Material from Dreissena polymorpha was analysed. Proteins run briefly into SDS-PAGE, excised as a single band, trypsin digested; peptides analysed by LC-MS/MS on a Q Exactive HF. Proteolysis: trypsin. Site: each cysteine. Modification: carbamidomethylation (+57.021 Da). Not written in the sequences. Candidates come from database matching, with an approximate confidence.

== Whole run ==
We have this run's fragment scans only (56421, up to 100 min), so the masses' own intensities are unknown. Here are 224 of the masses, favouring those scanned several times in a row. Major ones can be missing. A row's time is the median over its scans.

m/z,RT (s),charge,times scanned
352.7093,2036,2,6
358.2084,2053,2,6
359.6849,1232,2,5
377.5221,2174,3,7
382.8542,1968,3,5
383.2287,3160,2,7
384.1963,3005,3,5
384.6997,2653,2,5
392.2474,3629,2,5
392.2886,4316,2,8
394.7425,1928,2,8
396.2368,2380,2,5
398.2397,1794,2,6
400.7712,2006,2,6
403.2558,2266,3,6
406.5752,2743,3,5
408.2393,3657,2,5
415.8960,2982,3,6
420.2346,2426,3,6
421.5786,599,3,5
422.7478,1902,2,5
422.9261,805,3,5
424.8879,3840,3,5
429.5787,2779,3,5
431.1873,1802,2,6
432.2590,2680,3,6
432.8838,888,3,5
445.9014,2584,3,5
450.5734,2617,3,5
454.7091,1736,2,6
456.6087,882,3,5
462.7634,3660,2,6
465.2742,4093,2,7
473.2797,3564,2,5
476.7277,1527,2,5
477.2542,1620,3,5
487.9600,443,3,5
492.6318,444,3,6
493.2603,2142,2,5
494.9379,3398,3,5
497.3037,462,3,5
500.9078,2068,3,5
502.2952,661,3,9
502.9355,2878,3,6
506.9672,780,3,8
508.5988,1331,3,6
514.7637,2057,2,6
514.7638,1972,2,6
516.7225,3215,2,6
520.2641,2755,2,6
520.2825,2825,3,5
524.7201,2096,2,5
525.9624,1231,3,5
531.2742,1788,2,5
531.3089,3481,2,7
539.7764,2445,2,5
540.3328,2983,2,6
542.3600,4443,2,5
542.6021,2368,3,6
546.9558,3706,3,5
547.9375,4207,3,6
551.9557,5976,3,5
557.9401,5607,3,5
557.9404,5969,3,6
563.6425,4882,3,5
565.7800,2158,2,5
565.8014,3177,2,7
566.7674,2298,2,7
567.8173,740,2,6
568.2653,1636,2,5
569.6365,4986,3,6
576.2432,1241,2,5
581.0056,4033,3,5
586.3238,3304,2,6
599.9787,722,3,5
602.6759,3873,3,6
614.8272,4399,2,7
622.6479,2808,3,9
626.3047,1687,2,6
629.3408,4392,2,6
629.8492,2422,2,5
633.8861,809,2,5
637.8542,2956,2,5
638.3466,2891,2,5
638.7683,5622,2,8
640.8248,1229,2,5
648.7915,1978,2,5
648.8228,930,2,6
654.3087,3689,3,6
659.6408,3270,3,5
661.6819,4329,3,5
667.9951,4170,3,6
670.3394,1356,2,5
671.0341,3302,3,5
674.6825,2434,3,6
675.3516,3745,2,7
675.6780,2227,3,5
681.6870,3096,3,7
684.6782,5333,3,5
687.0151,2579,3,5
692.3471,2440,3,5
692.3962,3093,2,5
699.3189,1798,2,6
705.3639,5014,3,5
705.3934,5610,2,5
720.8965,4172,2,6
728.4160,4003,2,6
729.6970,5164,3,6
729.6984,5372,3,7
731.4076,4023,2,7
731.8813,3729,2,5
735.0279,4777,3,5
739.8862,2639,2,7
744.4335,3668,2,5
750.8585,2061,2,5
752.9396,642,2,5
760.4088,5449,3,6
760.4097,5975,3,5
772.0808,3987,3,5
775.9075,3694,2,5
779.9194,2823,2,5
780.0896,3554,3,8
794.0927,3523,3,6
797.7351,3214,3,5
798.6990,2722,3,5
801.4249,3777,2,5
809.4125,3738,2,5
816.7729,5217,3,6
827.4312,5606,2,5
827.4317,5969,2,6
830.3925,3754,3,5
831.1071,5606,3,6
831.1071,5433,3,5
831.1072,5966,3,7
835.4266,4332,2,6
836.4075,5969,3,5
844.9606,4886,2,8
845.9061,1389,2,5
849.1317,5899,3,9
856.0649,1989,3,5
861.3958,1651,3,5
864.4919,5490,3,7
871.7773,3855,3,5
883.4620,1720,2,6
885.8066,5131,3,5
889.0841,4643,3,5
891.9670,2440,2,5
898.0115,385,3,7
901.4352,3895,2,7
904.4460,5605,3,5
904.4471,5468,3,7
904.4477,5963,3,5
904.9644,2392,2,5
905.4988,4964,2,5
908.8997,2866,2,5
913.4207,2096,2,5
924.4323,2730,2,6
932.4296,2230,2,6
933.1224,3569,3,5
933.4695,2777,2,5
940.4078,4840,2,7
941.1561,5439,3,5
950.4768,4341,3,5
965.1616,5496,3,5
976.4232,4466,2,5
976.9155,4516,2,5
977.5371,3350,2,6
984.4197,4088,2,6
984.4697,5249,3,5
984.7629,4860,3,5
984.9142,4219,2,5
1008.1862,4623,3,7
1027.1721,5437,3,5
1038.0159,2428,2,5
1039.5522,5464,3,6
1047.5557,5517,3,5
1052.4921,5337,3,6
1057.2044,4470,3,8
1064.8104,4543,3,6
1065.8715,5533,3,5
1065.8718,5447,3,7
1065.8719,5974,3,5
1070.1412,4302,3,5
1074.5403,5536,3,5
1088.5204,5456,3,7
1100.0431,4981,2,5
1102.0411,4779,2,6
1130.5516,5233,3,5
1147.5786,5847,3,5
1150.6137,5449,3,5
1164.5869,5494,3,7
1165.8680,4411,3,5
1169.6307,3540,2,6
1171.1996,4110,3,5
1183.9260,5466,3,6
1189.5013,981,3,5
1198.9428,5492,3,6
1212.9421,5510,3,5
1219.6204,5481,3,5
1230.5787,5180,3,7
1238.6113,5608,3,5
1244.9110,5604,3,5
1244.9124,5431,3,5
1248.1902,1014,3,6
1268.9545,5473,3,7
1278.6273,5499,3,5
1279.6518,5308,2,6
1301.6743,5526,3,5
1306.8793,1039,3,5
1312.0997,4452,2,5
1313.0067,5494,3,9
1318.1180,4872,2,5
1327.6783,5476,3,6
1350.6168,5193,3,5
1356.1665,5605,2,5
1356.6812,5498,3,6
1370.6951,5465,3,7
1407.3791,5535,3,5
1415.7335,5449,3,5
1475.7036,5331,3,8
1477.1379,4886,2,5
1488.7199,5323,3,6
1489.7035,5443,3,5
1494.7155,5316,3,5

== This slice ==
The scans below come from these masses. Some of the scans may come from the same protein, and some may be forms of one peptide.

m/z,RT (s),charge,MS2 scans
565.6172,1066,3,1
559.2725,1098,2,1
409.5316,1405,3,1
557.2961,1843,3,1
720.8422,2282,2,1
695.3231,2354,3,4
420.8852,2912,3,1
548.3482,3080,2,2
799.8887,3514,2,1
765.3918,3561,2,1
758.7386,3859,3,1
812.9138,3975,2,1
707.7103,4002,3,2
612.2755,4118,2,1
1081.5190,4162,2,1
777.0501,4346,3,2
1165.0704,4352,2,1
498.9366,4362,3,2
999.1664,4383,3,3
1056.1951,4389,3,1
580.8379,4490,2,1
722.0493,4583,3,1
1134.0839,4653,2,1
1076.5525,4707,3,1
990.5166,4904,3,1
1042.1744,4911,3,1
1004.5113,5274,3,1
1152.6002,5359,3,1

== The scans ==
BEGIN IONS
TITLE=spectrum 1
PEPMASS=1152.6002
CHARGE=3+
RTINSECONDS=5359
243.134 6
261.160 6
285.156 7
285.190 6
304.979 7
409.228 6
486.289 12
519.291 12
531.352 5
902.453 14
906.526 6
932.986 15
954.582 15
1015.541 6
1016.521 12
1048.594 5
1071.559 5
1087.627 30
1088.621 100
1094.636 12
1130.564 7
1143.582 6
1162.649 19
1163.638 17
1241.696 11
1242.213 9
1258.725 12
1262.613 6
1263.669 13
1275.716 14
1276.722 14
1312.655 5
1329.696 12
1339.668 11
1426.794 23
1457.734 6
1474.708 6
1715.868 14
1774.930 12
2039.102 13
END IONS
What it could be:
- VANFLAEIDALEEPIIEQQTNVLTYAASPHR isolated at M+3 60%
From: WW domain-containing protein (DPMN_000681, A0A9D4MIG9), if the peptide is right
Explained peaks: 409.228 y3; 902.453 y8; 1015.541 y9; 1329.696 y12; 1457.734 y13; 285.156 b3; 1312.655 y12-NH3

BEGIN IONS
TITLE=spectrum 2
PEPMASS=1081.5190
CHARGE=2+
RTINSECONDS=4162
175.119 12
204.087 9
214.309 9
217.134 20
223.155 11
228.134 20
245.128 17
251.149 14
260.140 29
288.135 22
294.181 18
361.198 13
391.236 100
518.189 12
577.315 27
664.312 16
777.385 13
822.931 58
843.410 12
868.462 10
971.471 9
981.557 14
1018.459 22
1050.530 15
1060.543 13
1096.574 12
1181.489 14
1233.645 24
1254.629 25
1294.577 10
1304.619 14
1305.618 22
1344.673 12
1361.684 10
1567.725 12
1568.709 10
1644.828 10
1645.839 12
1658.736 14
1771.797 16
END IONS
What it could be:
- TWDDPSVQHDIKYWPFK 99%
From: Uncharacterized protein (DPMN_156142, A0A9D4FP92)
Explained peaks: 294.181 y2; 391.236 y3; 577.315 y4; 868.462 y6; 981.557 y7; 1096.574 y8; 1233.645 y9; 1361.684 y10; 822.931 y13++; 288.135 b2; 518.189 b4; 1181.489 b10; 1294.577 b11; 1771.797 b14; 1344.673 y10-NH3; 1567.725 b13-H2O; 1568.709 b13-NH3; 260.140 a2; 217.134 PF-CO internal; 228.134 VQ internal; 245.128 PF internal

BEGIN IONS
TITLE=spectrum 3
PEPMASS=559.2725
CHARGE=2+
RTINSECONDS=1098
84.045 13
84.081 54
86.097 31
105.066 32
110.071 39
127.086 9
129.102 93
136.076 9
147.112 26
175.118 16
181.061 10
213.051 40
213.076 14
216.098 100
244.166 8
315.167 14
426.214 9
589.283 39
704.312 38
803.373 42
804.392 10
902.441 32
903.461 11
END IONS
What it could be:
- SQVVDYGHGR 99%
From: WW domain-containing protein (DPMN_000681, A0A9D4MIG9)
Explained peaks: 175.118 y1; 426.214 y4; 589.283 y5; 704.312 y6; 803.373 y7; 902.441 y8; 216.098 b2; 315.167 b3; 84.045 imm. Q-NH3; 110.071 imm. H; 136.076 imm. Y

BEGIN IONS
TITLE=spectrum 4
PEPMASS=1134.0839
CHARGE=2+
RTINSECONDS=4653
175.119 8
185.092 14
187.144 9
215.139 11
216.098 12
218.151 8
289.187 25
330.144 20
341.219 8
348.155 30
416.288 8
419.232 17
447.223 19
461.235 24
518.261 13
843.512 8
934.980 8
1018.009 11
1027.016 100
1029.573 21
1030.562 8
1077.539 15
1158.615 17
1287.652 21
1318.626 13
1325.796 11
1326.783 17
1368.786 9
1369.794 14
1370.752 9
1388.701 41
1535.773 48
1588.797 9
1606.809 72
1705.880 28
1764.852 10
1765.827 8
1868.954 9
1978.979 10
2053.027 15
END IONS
What it could be:
- ITPSYVAFTEEGERLIGDAAK 99%
From: Uncharacterized protein (DPMN_156142, A0A9D4FP92)
Explained peaks: 218.151 y2; 289.187 y3; 461.235 y5; 843.512 y8; 1029.573 y10; 1158.615 y11; 1287.652 y12; 1388.701 y13; 1535.773 y14; 1606.809 y15; 1705.880 y16; 1868.954 y17; 934.980 y17++; 2053.027 y19; 1027.016 y19++; 1077.539 y20++; 215.139 b2; 1978.979 b18; 1588.797 y15-H2O; 1018.009 y19-H2O++; 187.144 a2; 185.092 PS internal; 330.144 PSY-H2O internal; 348.155 PSY internal; 419.232 VAFT internal; 447.223 PSYV internal; 518.261 PSYVA internal

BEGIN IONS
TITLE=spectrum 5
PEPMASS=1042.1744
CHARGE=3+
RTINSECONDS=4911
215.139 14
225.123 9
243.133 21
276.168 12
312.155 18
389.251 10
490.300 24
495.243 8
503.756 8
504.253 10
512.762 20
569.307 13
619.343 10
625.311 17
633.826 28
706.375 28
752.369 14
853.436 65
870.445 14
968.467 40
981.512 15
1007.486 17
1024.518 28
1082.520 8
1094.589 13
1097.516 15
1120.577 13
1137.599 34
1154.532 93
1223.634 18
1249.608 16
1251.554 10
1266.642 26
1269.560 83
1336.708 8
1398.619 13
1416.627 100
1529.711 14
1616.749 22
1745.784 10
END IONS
What it could be:
- ALSSQHQTK(+43.01)IEIESLFDGEDFSETLTR 90%
From: Uncharacterized protein (DPMN_156142, A0A9D4FP92)
Explained peaks: 276.168 y2; 389.251 y3; 490.300 y4; 619.343 y5; 706.375 y6; 853.436 y7; 968.467 y8; 1097.516 y9; 1154.532 y10; 1269.560 y11; 1416.627 y12; 1529.711 y13; 1616.749 y14; 1745.784 y15; 752.369 b7; 1024.518 b9; 512.762 b9++; 1137.599 b10; 569.307 b10++; 1266.642 b11; 633.826 b11++; 1251.554 y11-H2O; 1398.619 y12-H2O; 1007.486 b9-NH3; 503.756 b9-H2O++; 504.253 b9-NH3++; 1120.577 b10-NH3; 1249.608 b11-NH3; 625.311 b11-NH3++; 215.139 TL internal; 225.123 IE-H2O internal; 243.133 IE internal

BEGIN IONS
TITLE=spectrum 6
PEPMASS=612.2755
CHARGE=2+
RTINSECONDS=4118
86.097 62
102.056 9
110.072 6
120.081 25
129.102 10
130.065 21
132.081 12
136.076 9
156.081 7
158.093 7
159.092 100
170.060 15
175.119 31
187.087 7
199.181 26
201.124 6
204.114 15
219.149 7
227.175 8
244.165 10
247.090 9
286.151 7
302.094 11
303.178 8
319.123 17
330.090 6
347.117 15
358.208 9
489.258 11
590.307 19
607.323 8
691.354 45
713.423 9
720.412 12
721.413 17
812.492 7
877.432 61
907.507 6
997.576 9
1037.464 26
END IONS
What it could be:
- WCWTTWQR 99%
From: Uncharacterized protein (DPMN_127236, A0A9D4GXA6)
Explained peaks: 175.119 y1; 303.178 y2; 489.258 y3; 590.307 y4; 691.354 y5; 877.432 y6; 1037.464 y7; 347.117 b2; 158.093 y1-NH3; 286.151 y2-NH3; 319.123 a2; 159.092 imm. W

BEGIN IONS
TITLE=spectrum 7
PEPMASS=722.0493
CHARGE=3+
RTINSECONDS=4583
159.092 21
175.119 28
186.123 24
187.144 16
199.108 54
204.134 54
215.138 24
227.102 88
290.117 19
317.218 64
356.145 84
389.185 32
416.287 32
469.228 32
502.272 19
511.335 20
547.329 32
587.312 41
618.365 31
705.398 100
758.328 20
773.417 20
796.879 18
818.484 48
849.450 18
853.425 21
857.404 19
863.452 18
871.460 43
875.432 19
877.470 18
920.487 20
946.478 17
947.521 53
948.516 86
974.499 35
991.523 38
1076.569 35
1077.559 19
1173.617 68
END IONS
What it could be:
- VKGTDK(+43.01)TFAPEEISAMVLGK 65%
- VK(+43.01)GTDKTFAPEEISAMVLGK 20%
The doubt is over which residue is modified.
From: Uncharacterized protein (DPMN_156142, A0A9D4FP92)
Explained peaks (top candidate): 204.134 y2; 317.218 y3; 416.287 y4; 547.329 y5; 618.365 y6; 705.398 y7; 818.484 y8; 947.521 y9; 1076.569 y10; 1173.617 y11; 587.312 y11++; 773.417 b7; 920.487 b8; 991.523 b9; 186.123 y2-H2O; 974.499 b9-NH3; 199.108 PE-CO internal; 227.102 PE internal; 290.117 SAM internal; 356.145 PEE internal; 389.185 SAMV internal; 469.228 PEEI internal

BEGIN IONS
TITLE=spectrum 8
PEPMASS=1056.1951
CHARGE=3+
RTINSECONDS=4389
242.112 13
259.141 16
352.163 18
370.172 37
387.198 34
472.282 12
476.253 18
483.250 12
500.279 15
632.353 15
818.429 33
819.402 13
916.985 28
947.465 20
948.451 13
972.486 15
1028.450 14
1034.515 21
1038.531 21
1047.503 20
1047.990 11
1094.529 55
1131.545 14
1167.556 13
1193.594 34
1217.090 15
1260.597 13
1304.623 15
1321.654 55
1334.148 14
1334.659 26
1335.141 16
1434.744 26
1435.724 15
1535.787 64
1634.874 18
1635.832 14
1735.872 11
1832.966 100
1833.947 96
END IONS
What it could be:
- (+43.01)-KSQIFSTAADNQPTVTIQVFEGERPMTK 50%
- K(+43.01)SQIFSTAADNQPTVTIQVFEGERPMTK 40%
The doubt is over which residue is modified.
From: Uncharacterized protein (DPMN_156142, A0A9D4FP92)
Explained peaks (top candidate): 476.253 y4; 632.353 y5; 818.429 y7; 947.465 y8; 1094.529 y9; 1193.594 y10; 1321.654 y11; 1434.744 y12; 1535.787 y13; 1634.874 y14; 1735.872 y15; 1832.966 y16; 916.985 y16++; 1217.090 y22++; 1334.148 y24++; 259.141 b2; 387.198 b3; 500.279 b4; 1334.659 b12; 1304.623 y11-NH3; 972.486 y17-NH3++; 242.112 b2-NH3; 370.172 b3-NH3; 483.250 b4-NH3

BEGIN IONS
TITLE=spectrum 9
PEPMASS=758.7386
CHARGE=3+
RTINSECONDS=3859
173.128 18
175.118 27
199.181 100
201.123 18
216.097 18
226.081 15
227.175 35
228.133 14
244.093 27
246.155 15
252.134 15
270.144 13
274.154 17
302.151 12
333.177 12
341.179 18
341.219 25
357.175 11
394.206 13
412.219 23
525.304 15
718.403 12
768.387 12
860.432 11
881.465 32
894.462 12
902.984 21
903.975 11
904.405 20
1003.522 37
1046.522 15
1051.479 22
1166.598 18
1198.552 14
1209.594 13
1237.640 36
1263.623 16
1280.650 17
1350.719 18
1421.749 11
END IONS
What it could be: no reliable match

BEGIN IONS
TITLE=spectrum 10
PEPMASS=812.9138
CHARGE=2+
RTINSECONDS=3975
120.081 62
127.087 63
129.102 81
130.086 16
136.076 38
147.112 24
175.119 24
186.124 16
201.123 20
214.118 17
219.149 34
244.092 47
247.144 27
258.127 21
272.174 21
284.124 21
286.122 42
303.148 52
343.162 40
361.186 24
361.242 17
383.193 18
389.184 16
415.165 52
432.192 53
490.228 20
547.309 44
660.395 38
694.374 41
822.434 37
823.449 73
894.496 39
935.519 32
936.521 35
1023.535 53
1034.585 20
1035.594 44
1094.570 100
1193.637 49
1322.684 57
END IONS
What it could be:
- MK(+43.01)EVAEAYLGETIK 90%
From: Uncharacterized protein (DPMN_156142, A0A9D4FP92)
Explained peaks: 147.112 y1; 361.242 y3; 547.309 y5; 660.395 y6; 823.449 y7; 894.496 y8; 1023.535 y9; 1094.570 y10; 1193.637 y11; 1322.684 y12; 303.148 b2; 432.192 b3; 129.102 y1-H2O; 130.086 y1-NH3; 286.122 b2-NH3; 415.165 b3-NH3; 136.076 imm. Y

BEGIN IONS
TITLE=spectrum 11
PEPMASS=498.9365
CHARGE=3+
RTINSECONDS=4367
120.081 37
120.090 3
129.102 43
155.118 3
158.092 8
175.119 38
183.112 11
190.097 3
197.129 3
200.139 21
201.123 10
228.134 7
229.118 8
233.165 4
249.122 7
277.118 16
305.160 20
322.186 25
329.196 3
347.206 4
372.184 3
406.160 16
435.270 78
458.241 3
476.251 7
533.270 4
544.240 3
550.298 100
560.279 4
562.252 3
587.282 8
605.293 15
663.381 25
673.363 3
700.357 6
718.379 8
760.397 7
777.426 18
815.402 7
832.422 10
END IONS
What it could be:
- AKFEELNIDLFR 98%
From: Uncharacterized protein (DPMN_156142, A0A9D4FP92)
Explained peaks: 175.119 y1; 322.186 y2; 435.270 y3; 550.298 y4; 663.381 y5; 777.426 y6; 200.139 b2; 347.206 b3; 476.251 b4; 605.293 b5; 718.379 b6; 832.422 b7; 158.092 y1-NH3; 305.160 y2-NH3; 533.270 y4-NH3; 760.397 y6-NH3; 183.112 b2-NH3; 329.196 b3-H2O; 458.241 b4-H2O; 587.282 b5-H2O; 700.357 b6-H2O; 815.402 b7-NH3; 201.123 ID-CO internal; 228.134 LN internal; 229.118 ID internal; 249.122 FE-CO internal; 277.118 FE internal; 406.160 FEE internal; 120.081 imm. F

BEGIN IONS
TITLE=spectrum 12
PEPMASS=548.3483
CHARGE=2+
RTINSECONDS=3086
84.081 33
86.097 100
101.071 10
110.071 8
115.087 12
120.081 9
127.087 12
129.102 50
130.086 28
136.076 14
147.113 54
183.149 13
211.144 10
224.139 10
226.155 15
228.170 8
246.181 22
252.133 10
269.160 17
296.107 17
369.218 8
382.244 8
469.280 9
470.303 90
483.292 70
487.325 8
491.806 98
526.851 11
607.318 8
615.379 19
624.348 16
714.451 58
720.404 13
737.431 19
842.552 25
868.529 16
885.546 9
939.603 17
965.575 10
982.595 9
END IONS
What it could be:
- IPK(+43.01)VQQLVK 80%
- (+43.01)-IPKVQQLVK 5%
The doubt is over which residue is modified.
From: Uncharacterized protein (DPMN_156142, A0A9D4FP92)
Explained peaks (top candidate): 147.113 y1; 246.181 y2; 487.325 y4; 615.379 y5; 714.451 y6; 885.546 y7; 982.595 y8; 491.806 y8++; 211.144 b2; 382.244 b3; 737.431 b6; 369.218 b6++; 129.102 y1-H2O; 130.086 y1-NH3; 228.170 y2-H2O; 868.529 y7-NH3; 965.575 y8-NH3; 483.292 y8-NH3++; 720.404 b6-NH3; 183.149 a2; 269.160 PK(+43.01) internal; 469.280 VQQL internal; 624.348 PK(+43.01)VQQ internal; 84.081 imm. K-NH3; 86.097 imm. L/I; 101.071 imm. Q

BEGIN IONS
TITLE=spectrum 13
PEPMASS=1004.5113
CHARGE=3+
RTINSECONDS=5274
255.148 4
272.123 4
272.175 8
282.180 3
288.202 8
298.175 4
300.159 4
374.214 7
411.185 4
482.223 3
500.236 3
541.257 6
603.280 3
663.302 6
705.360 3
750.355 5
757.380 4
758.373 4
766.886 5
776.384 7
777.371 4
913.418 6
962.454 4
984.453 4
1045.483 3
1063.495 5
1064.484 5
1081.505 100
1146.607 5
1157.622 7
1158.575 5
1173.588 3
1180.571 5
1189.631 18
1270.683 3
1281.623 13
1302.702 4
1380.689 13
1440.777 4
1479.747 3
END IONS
What it could be: unassigned

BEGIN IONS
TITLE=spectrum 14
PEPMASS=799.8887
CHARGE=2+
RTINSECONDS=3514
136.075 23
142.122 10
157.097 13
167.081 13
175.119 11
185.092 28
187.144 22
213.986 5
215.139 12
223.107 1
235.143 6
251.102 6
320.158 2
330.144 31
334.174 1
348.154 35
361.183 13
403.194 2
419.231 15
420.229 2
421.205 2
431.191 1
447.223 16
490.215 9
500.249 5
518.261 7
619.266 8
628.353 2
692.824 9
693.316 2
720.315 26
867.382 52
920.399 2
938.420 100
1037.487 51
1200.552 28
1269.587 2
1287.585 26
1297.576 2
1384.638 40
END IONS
Against scan 4, the neutral mass is about 668.39 Da lighter. Recurring here: scan 4's b2. Shifted by that mass: scan 4's y8 to 175.119 (y1 here), y10 to 361.183 (y3 here), y12 to 619.266 (y5 here), y13 to 720.315 (y6 here), y14 to 867.382 (y7 here).
What it could be:
- ITPSYVAFTEEGER 99%
From: Uncharacterized protein (DPMN_156142, A0A9D4FP92)
Explained peaks: 175.119 y1; 361.183 y3; 619.266 y5; 720.315 y6; 867.382 y7; 938.420 y8; 1037.487 y9; 1200.552 y10; 1287.585 y11; 1384.638 y12; 692.824 y12++; 215.139 b2; 187.144 a2; 157.097 PS-CO internal; 167.081 PS-H2O internal; 185.092 PS internal; 223.107 SY-CO internal; 251.102 SY internal; 320.158 AFT internal; 330.144 PSY-H2O internal; 334.174 YVA internal; 348.154 PSY internal; 419.231 VAFT internal; 421.205 SYVA internal; 447.223 PSYV internal; 518.261 PSYVA internal; 136.075 imm. Y

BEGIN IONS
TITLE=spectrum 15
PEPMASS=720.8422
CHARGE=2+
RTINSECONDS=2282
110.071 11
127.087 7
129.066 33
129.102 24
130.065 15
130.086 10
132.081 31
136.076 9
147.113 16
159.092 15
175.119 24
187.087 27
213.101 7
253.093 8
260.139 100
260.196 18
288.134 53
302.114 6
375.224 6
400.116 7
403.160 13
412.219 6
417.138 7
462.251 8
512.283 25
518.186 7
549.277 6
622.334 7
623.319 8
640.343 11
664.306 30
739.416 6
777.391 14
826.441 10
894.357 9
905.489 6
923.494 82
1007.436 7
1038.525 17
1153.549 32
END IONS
Compared with scan 2, the neutral mass is about 721.35 Da lighter. Recurring here: that scan's b2 and b4. Shifted by that mass: that scan's y6 to 147.113 (y1 here), y7 to 260.196 (y2 here), y8 to 375.224 (y3 here), y9 to 512.283 (y4 here), y10 to 640.343 (y5 here).
What it could be:
- TWDDPSVQHDIK 99%
From: Uncharacterized protein (DPMN_156142, A0A9D4FP92)
Explained peaks: 147.113 y1; 260.196 y2; 375.224 y3; 512.283 y4; 640.343 y5; 739.416 y6; 826.441 y7; 923.494 y8; 462.251 y8++; 1038.525 y9; 1153.549 y10; 288.134 b2; 403.160 b3; 518.186 b4; 129.102 y1-H2O; 130.086 y1-NH3; 622.334 y5-H2O; 623.319 y5-NH3; 905.489 y8-H2O; 260.139 a2; 253.093 HD internal; 302.114 WD internal; 412.219 PSVQ internal; 417.138 WDD internal; 549.277 PSVQH internal; 664.306 PSVQHD internal; 110.071 imm. H; 159.092 imm. W

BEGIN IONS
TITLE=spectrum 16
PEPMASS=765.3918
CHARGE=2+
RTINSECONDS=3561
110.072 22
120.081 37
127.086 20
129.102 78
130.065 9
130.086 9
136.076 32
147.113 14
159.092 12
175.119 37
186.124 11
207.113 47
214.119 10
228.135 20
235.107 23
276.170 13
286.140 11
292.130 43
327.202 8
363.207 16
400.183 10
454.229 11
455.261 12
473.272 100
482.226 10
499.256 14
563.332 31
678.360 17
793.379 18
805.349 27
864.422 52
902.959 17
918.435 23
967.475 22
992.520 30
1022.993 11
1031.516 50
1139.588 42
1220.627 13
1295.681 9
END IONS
What it could be:
- GDINVLICGDPGTAK 90%
From: DNA replication licensing factor MCM2 (DPMN_122191, A0A9D4JQ64)
Explained peaks: 147.113 y1; 473.272 y5; 805.349 y8; 918.435 y9; 1031.516 y10; 286.140 b3; 400.183 b4; 499.256 b5; 129.102 y1-H2O; 130.086 y1-NH3; 455.261 y5-H2O; 482.226 b5-NH3; 327.202 INV internal
Likely interfering peptide: AYGVFKADDGLAFR/2 at m/z 765.39, with 175.119 y1; 235.107 b2; 292.130 b3; 563.332 y5; 678.360 y6; 793.379 y7; 864.422 y8; 992.520 y9; 1139.588 y10; 1295.681 y12

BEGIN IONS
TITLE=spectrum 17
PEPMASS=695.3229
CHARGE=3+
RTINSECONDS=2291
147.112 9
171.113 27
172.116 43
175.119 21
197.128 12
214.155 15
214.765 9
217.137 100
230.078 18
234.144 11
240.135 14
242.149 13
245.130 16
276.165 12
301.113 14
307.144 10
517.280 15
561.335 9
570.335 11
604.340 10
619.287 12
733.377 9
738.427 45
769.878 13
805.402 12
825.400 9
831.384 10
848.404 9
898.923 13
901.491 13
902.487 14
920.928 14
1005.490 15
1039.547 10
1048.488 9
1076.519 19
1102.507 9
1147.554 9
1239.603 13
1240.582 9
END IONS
What it could be:
- MINDAEKYAAEDEAQK(+43.01)SK 20%
- MINDAEK(+43.01)YAAEDEAQKSK 15%
The doubt is over which residue is modified.
From: Uncharacterized protein (DPMN_156142, A0A9D4FP92), if the peptide is right
Explained peaks (top candidate): 147.112 y1; 234.144 y2; 604.340 y5; 733.377 y6; 848.404 y7; 1048.488 y9; 245.130 b2; 831.384 y7-NH3; 1102.507 y10-NH3; 217.137 a2; 301.113 NDA internal

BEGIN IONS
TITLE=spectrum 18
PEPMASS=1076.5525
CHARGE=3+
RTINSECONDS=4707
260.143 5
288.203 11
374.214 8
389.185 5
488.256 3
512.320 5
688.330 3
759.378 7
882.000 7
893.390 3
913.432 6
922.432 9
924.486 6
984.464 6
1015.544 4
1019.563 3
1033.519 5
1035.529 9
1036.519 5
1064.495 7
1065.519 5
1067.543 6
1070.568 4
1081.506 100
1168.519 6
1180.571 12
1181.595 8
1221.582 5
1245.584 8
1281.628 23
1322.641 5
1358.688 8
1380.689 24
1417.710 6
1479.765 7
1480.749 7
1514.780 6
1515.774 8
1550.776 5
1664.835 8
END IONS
What it could be:
- MKEVAEAYLGETIKNAVVTVPAYFNDAQR 99%
From: Uncharacterized protein (DPMN_156142, A0A9D4FP92)
Explained peaks: 374.214 y3; 913.432 y7; 984.464 y8; 1081.506 y9; 1180.571 y10; 1281.628 y11; 1380.689 y12; 1479.765 y13; 1550.776 y14; 1664.835 y15; 260.143 b2; 389.185 b3; 488.256 b4; 688.330 b6; 759.378 b7; 922.432 b8; 1035.529 b9; 1221.582 b11; 1322.641 b12; 924.486 b17++; 1064.495 y9-NH3; 1417.710 b13-H2O; 1015.544 b19-H2O++; 1070.568 precursor-H2O+++

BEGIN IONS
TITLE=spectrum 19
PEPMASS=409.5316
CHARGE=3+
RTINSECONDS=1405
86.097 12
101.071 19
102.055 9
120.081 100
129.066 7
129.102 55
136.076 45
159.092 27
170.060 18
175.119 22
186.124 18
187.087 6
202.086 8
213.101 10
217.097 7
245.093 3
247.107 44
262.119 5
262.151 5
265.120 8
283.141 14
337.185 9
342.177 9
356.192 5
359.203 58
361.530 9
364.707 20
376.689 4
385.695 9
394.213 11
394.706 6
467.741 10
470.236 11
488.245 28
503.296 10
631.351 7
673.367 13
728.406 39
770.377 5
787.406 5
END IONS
What it could be:
- EYFNGKEPSR 99%
From: Uncharacterized protein (DPMN_156142, A0A9D4FP92)
Explained peaks: 175.119 y1; 262.151 y2; 359.203 y3; 488.245 y4; 673.367 y6; 337.185 y6++; 787.406 y7; 467.741 y8++; 342.177 y3-NH3; 470.236 y4-H2O; 770.377 y7-NH3; 385.695 y7-NH3++; 102.055 a1; 265.120 a2; 186.124 GK internal; 262.119 FN internal; 120.081 imm. F; 136.076 imm. Y

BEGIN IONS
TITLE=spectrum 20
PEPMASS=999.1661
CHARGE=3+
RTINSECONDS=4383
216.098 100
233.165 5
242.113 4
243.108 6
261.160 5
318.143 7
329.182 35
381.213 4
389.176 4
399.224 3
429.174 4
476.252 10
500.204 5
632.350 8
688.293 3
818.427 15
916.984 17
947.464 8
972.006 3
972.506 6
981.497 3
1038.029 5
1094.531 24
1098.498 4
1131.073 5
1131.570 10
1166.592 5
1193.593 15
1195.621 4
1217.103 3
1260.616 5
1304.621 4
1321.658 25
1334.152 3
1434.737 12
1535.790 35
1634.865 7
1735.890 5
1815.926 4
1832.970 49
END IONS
What it could be:
- SQIFSTAADNQPTVTIQVFEGERPMTK 99%
From: Uncharacterized protein (DPMN_156142, A0A9D4FP92)
Explained peaks: 632.350 y5; 818.427 y7; 947.464 y8; 1094.531 y9; 1193.593 y10; 1321.658 y11; 1434.737 y12; 1535.790 y13; 1634.865 y14; 1735.890 y15; 1832.970 y16; 916.984 y16++; 1038.029 y18++; 1131.073 y20++; 1166.592 y21++; 1217.103 y22++; 1334.152 y24++; 216.098 b2; 329.182 b3; 476.252 b4; 1260.616 b23++; 1304.621 y11-NH3; 1815.926 y16-NH3; 972.006 y17-H2O++; 972.506 y17-NH3++; 233.165 IF-CO internal; 243.108 NQ internal; 261.160 IF internal; 399.224 PTVT internal; 429.174 ADNQ internal; 1131.570 y20++ 13C

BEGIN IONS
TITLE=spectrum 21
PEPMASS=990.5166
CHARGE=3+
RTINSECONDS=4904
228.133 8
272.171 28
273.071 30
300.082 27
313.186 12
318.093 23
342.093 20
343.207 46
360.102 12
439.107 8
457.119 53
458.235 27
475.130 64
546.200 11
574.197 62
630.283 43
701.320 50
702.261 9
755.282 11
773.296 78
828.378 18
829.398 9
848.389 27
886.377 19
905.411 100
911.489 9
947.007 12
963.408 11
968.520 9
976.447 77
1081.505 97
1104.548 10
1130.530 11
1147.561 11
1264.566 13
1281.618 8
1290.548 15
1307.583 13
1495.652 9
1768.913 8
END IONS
What it could be:
- EVAEAYLGETIKNAVVTVPAYFNDAQR isolated at M+1 40%
From: Uncharacterized protein (DPMN_156142, A0A9D4FP92), if the peptide is right
Explained peaks: 1081.505 y9; 1281.618 y11

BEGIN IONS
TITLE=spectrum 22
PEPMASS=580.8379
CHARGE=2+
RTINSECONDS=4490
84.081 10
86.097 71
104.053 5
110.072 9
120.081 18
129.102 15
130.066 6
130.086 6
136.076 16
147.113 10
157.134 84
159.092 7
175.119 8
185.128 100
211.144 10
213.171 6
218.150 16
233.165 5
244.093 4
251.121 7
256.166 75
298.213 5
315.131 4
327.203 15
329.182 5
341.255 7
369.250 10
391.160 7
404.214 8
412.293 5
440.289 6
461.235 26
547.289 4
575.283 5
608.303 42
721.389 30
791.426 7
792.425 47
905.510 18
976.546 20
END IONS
What it could be:
- ALALAIFGGEAK 99%
From: DNA replication licensing factor MCM2 (DPMN_122191, A0A9D4JQ64)
Explained peaks: 147.113 y1; 218.150 y2; 404.214 y4; 461.235 y5; 608.303 y6; 721.389 y7; 792.425 y8; 905.510 y9; 976.546 y10; 185.128 b2; 256.166 b3; 369.250 b4; 440.289 b5; 129.102 y1-H2O; 130.086 y1-NH3; 329.182 y3-H2O; 157.134 a2; 341.255 a4; 412.293 a5; 244.093 GGE internal; 298.213 LAL internal; 315.131 GGEA internal; 391.160 FGGE internal; 84.081 imm. K-NH3; 86.097 imm. L/I; 120.081 imm. F

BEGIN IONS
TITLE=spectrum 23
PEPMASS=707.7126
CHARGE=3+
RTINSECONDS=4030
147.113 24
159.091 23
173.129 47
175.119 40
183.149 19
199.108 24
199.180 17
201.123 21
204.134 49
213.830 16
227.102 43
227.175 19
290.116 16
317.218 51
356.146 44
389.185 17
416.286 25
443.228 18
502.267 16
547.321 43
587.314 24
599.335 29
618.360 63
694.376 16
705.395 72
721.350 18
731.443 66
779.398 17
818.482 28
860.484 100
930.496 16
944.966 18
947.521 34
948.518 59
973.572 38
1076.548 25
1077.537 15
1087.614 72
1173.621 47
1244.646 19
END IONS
What it could be:
- VKGTDKTFAPEEISAMVLGK 99%
From: Uncharacterized protein (DPMN_156142, A0A9D4FP92)
Explained peaks: 147.113 y1; 204.134 y2; 317.218 y3; 416.286 y4; 547.321 y5; 618.360 y6; 705.395 y7; 818.482 y8; 947.521 y9; 1076.548 y10; 1173.621 y11; 587.314 y11++; 1244.646 y12; 948.518 b9; 930.496 b9-H2O; 779.398 b15-NH3++; 173.129 IS-CO internal; 199.108 PE-CO internal; 201.123 IS internal; 227.102 PE internal; 290.116 SAM internal; 356.146 PEE internal; 389.185 SAMV internal

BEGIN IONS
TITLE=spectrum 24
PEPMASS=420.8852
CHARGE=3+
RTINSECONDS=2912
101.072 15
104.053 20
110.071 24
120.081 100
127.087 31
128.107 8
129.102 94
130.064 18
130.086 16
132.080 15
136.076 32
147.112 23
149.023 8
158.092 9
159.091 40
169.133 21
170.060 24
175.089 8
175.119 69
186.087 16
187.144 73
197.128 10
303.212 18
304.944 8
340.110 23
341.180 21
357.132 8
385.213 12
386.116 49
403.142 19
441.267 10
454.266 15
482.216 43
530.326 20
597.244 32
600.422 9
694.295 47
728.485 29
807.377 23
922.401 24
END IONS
What it could be:
- LPKDLPDFCR 99%
From: DJ-1/PfpI domain-containing protein (DPMN_169386, A0A9D4DUK1)
Explained peaks: 175.119 y1; 482.216 y3; 597.244 y4; 694.295 y5; 807.377 y6; 922.401 y7; 454.266 b4; 158.092 y1-NH3; 341.180 PKD internal; 120.081 imm. F

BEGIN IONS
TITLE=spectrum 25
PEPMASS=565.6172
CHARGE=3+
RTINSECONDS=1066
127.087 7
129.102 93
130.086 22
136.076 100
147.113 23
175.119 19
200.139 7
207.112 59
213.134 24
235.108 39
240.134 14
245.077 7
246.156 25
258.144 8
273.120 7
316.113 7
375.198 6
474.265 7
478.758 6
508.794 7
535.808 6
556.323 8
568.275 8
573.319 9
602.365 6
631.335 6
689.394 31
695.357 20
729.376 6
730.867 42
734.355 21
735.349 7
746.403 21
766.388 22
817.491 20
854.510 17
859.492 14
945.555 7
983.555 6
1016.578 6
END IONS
What it could be:
- YAAEDEAQKSKVEAR 99%
From: Uncharacterized protein (DPMN_156142, A0A9D4FP92)
Explained peaks: 175.119 y1; 246.156 y2; 375.198 y3; 474.265 y4; 602.365 y5; 689.394 y6; 817.491 y7; 945.555 y8; 1016.578 y9; 508.794 y9++; 573.319 y10++; 695.357 y12++; 730.867 y13++; 766.388 y14++; 235.108 b2; 207.112 a2; 245.077 ED internal; 316.113 AED internal; 136.076 imm. Y

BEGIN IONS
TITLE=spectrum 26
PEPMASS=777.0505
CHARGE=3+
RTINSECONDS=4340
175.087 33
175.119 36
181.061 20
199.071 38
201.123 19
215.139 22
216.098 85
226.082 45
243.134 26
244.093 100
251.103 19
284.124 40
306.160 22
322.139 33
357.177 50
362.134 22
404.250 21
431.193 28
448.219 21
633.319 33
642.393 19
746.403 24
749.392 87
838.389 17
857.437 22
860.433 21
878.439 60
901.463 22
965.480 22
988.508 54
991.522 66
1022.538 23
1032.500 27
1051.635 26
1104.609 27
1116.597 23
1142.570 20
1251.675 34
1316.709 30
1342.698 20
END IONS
What it could be: none found

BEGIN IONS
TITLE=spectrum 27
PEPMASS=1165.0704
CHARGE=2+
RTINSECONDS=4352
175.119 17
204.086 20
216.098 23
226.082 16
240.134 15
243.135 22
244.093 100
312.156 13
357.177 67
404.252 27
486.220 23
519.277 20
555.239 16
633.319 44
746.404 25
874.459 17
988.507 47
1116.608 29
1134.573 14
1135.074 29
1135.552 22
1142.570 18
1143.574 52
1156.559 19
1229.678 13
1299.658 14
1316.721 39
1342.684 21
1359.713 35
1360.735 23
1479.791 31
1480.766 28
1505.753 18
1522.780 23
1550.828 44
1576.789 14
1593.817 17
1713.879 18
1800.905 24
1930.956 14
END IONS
What it could be: unassigned

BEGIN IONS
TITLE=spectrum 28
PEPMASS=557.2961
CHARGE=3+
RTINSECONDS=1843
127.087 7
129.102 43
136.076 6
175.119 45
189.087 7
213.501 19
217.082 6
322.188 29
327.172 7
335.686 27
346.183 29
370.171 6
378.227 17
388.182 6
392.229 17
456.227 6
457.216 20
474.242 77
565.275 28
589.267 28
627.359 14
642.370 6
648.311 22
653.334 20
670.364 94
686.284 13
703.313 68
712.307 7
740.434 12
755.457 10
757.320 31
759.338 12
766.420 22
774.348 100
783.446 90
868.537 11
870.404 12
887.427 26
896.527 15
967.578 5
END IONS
What it could be:
- NK(+43.01)RVEIIANDQGNR 85%
- (+43.01)-NKRVEIIANDQGNR 5%
The doubt is over which residue is modified.
From: Uncharacterized protein (DPMN_156142, A0A9D4FP92)
Explained peaks (top candidate): 175.119 y1; 346.183 y3; 474.242 y4; 589.267 y5; 703.313 y6; 774.348 y7; 887.427 y8; 565.275 y10++; 670.364 b5; 335.686 b5++; 783.446 b6; 392.229 b6++; 896.527 b7; 967.578 b8; 457.216 y4-NH3; 686.284 y6-NH3; 757.320 y7-NH3; 870.404 y8-NH3; 653.334 b5-NH3; 327.172 b5-NH3++; 766.420 b6-NH3; 642.370 a5; 755.457 a6; 868.537 a7

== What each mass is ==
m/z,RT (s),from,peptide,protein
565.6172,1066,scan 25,YAAEDEAQKSKVEAR,Uncharacterized protein (A0A9D4FP92)
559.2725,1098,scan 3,SQVVDYGHGR,WW domain-containing protein (A0A9D4MIG9)
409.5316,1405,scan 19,EYFNGKEPSR,Uncharacterized protein (A0A9D4FP92)
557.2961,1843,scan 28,NK(+43.01)RVEIIANDQGNR (site uncertain),Uncharacterized protein (A0A9D4FP92)
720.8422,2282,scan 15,TWDDPSVQHDIK,Uncharacterized protein (A0A9D4FP92)
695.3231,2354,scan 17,MINDAEKYAAEDEAQK(+43.01)SK (only a guess),"Uncharacterized protein (A0A9D4FP92), if the peptide is right"
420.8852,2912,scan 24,LPKDLPDFCR,DJ-1/PfpI domain-containing protein (A0A9D4DUK1)
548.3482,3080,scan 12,IPK(+43.01)VQQLVK (site uncertain),Uncharacterized protein (A0A9D4FP92)
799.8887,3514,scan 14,ITPSYVAFTEEGER,Uncharacterized protein (A0A9D4FP92)
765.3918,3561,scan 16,GDINVLICGDPGTAK,DNA replication licensing factor MCM2 (A0A9D4JQ64)
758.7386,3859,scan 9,not assigned,-
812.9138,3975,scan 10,MK(+43.01)EVAEAYLGETIK,Uncharacterized protein (A0A9D4FP92)
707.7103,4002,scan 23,VKGTDKTFAPEEISAMVLGK,Uncharacterized protein (A0A9D4FP92)
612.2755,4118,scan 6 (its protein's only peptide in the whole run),WCWTTWQR,Uncharacterized protein (A0A9D4GXA6) (rests on one peptide)
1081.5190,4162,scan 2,TWDDPSVQHDIKYWPFK,Uncharacterized protein (A0A9D4FP92)
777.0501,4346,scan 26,not assigned,-
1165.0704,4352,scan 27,not assigned,-
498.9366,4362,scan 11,AKFEELNIDLFR,Uncharacterized protein (A0A9D4FP92)
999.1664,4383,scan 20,SQIFSTAADNQPTVTIQVFEGERPMTK,Uncharacterized protein (A0A9D4FP92)
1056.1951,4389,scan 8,(+43.01)-KSQIFSTAADNQPTVTIQVFEGERPMTK (site uncertain),Uncharacterized protein (A0A9D4FP92)
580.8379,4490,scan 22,ALALAIFGGEAK,DNA replication licensing factor MCM2 (A0A9D4JQ64)
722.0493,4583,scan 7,VKGTDK(+43.01)TFAPEEISAMVLGK (site uncertain),Uncharacterized protein (A0A9D4FP92)
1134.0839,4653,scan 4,ITPSYVAFTEEGERLIGDAAK,Uncharacterized protein (A0A9D4FP92)
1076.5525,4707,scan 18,MKEVAEAYLGETIKNAVVTVPAYFNDAQR,Uncharacterized protein (A0A9D4FP92)
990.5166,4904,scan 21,EVAEAYLGETIKNAVVTVPAYFNDAQR isolated at M+1 (only a guess),"Uncharacterized protein (A0A9D4FP92), if the peptide is right"
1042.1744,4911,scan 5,ALSSQHQTK(+43.01)IEIESLFDGEDFSETLTR,Uncharacterized protein (A0A9D4FP92)
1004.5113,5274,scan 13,not assigned,-
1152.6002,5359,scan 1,VANFLAEIDALEEPIIEQQTNVLTYAASPHR isolated at M+3 (uncertain),"WW domain-containing protein (A0A9D4MIG9), if the peptide is right"

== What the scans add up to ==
- Scans 2, 4, 5, 7, 8, 10, 11, 12, 14, 15, 18, 19, 20, 23, 25 and 28: 15 peptides of Uncharacterized protein (DPMN_156142, A0A9D4FP92). These scans cover residues 108-142, 163-179, 193-241, 358-396, 428-446, 507-534 and 608-622 of its 716 residues. Scans 17 and 21 may belong here too.
- Scans 16 and 22: 2 peptides of DNA replication licensing factor MCM2 (DPMN_122191, A0A9D4JQ64). These scans cover residues 328-339 and 349-363 of its 542 residues.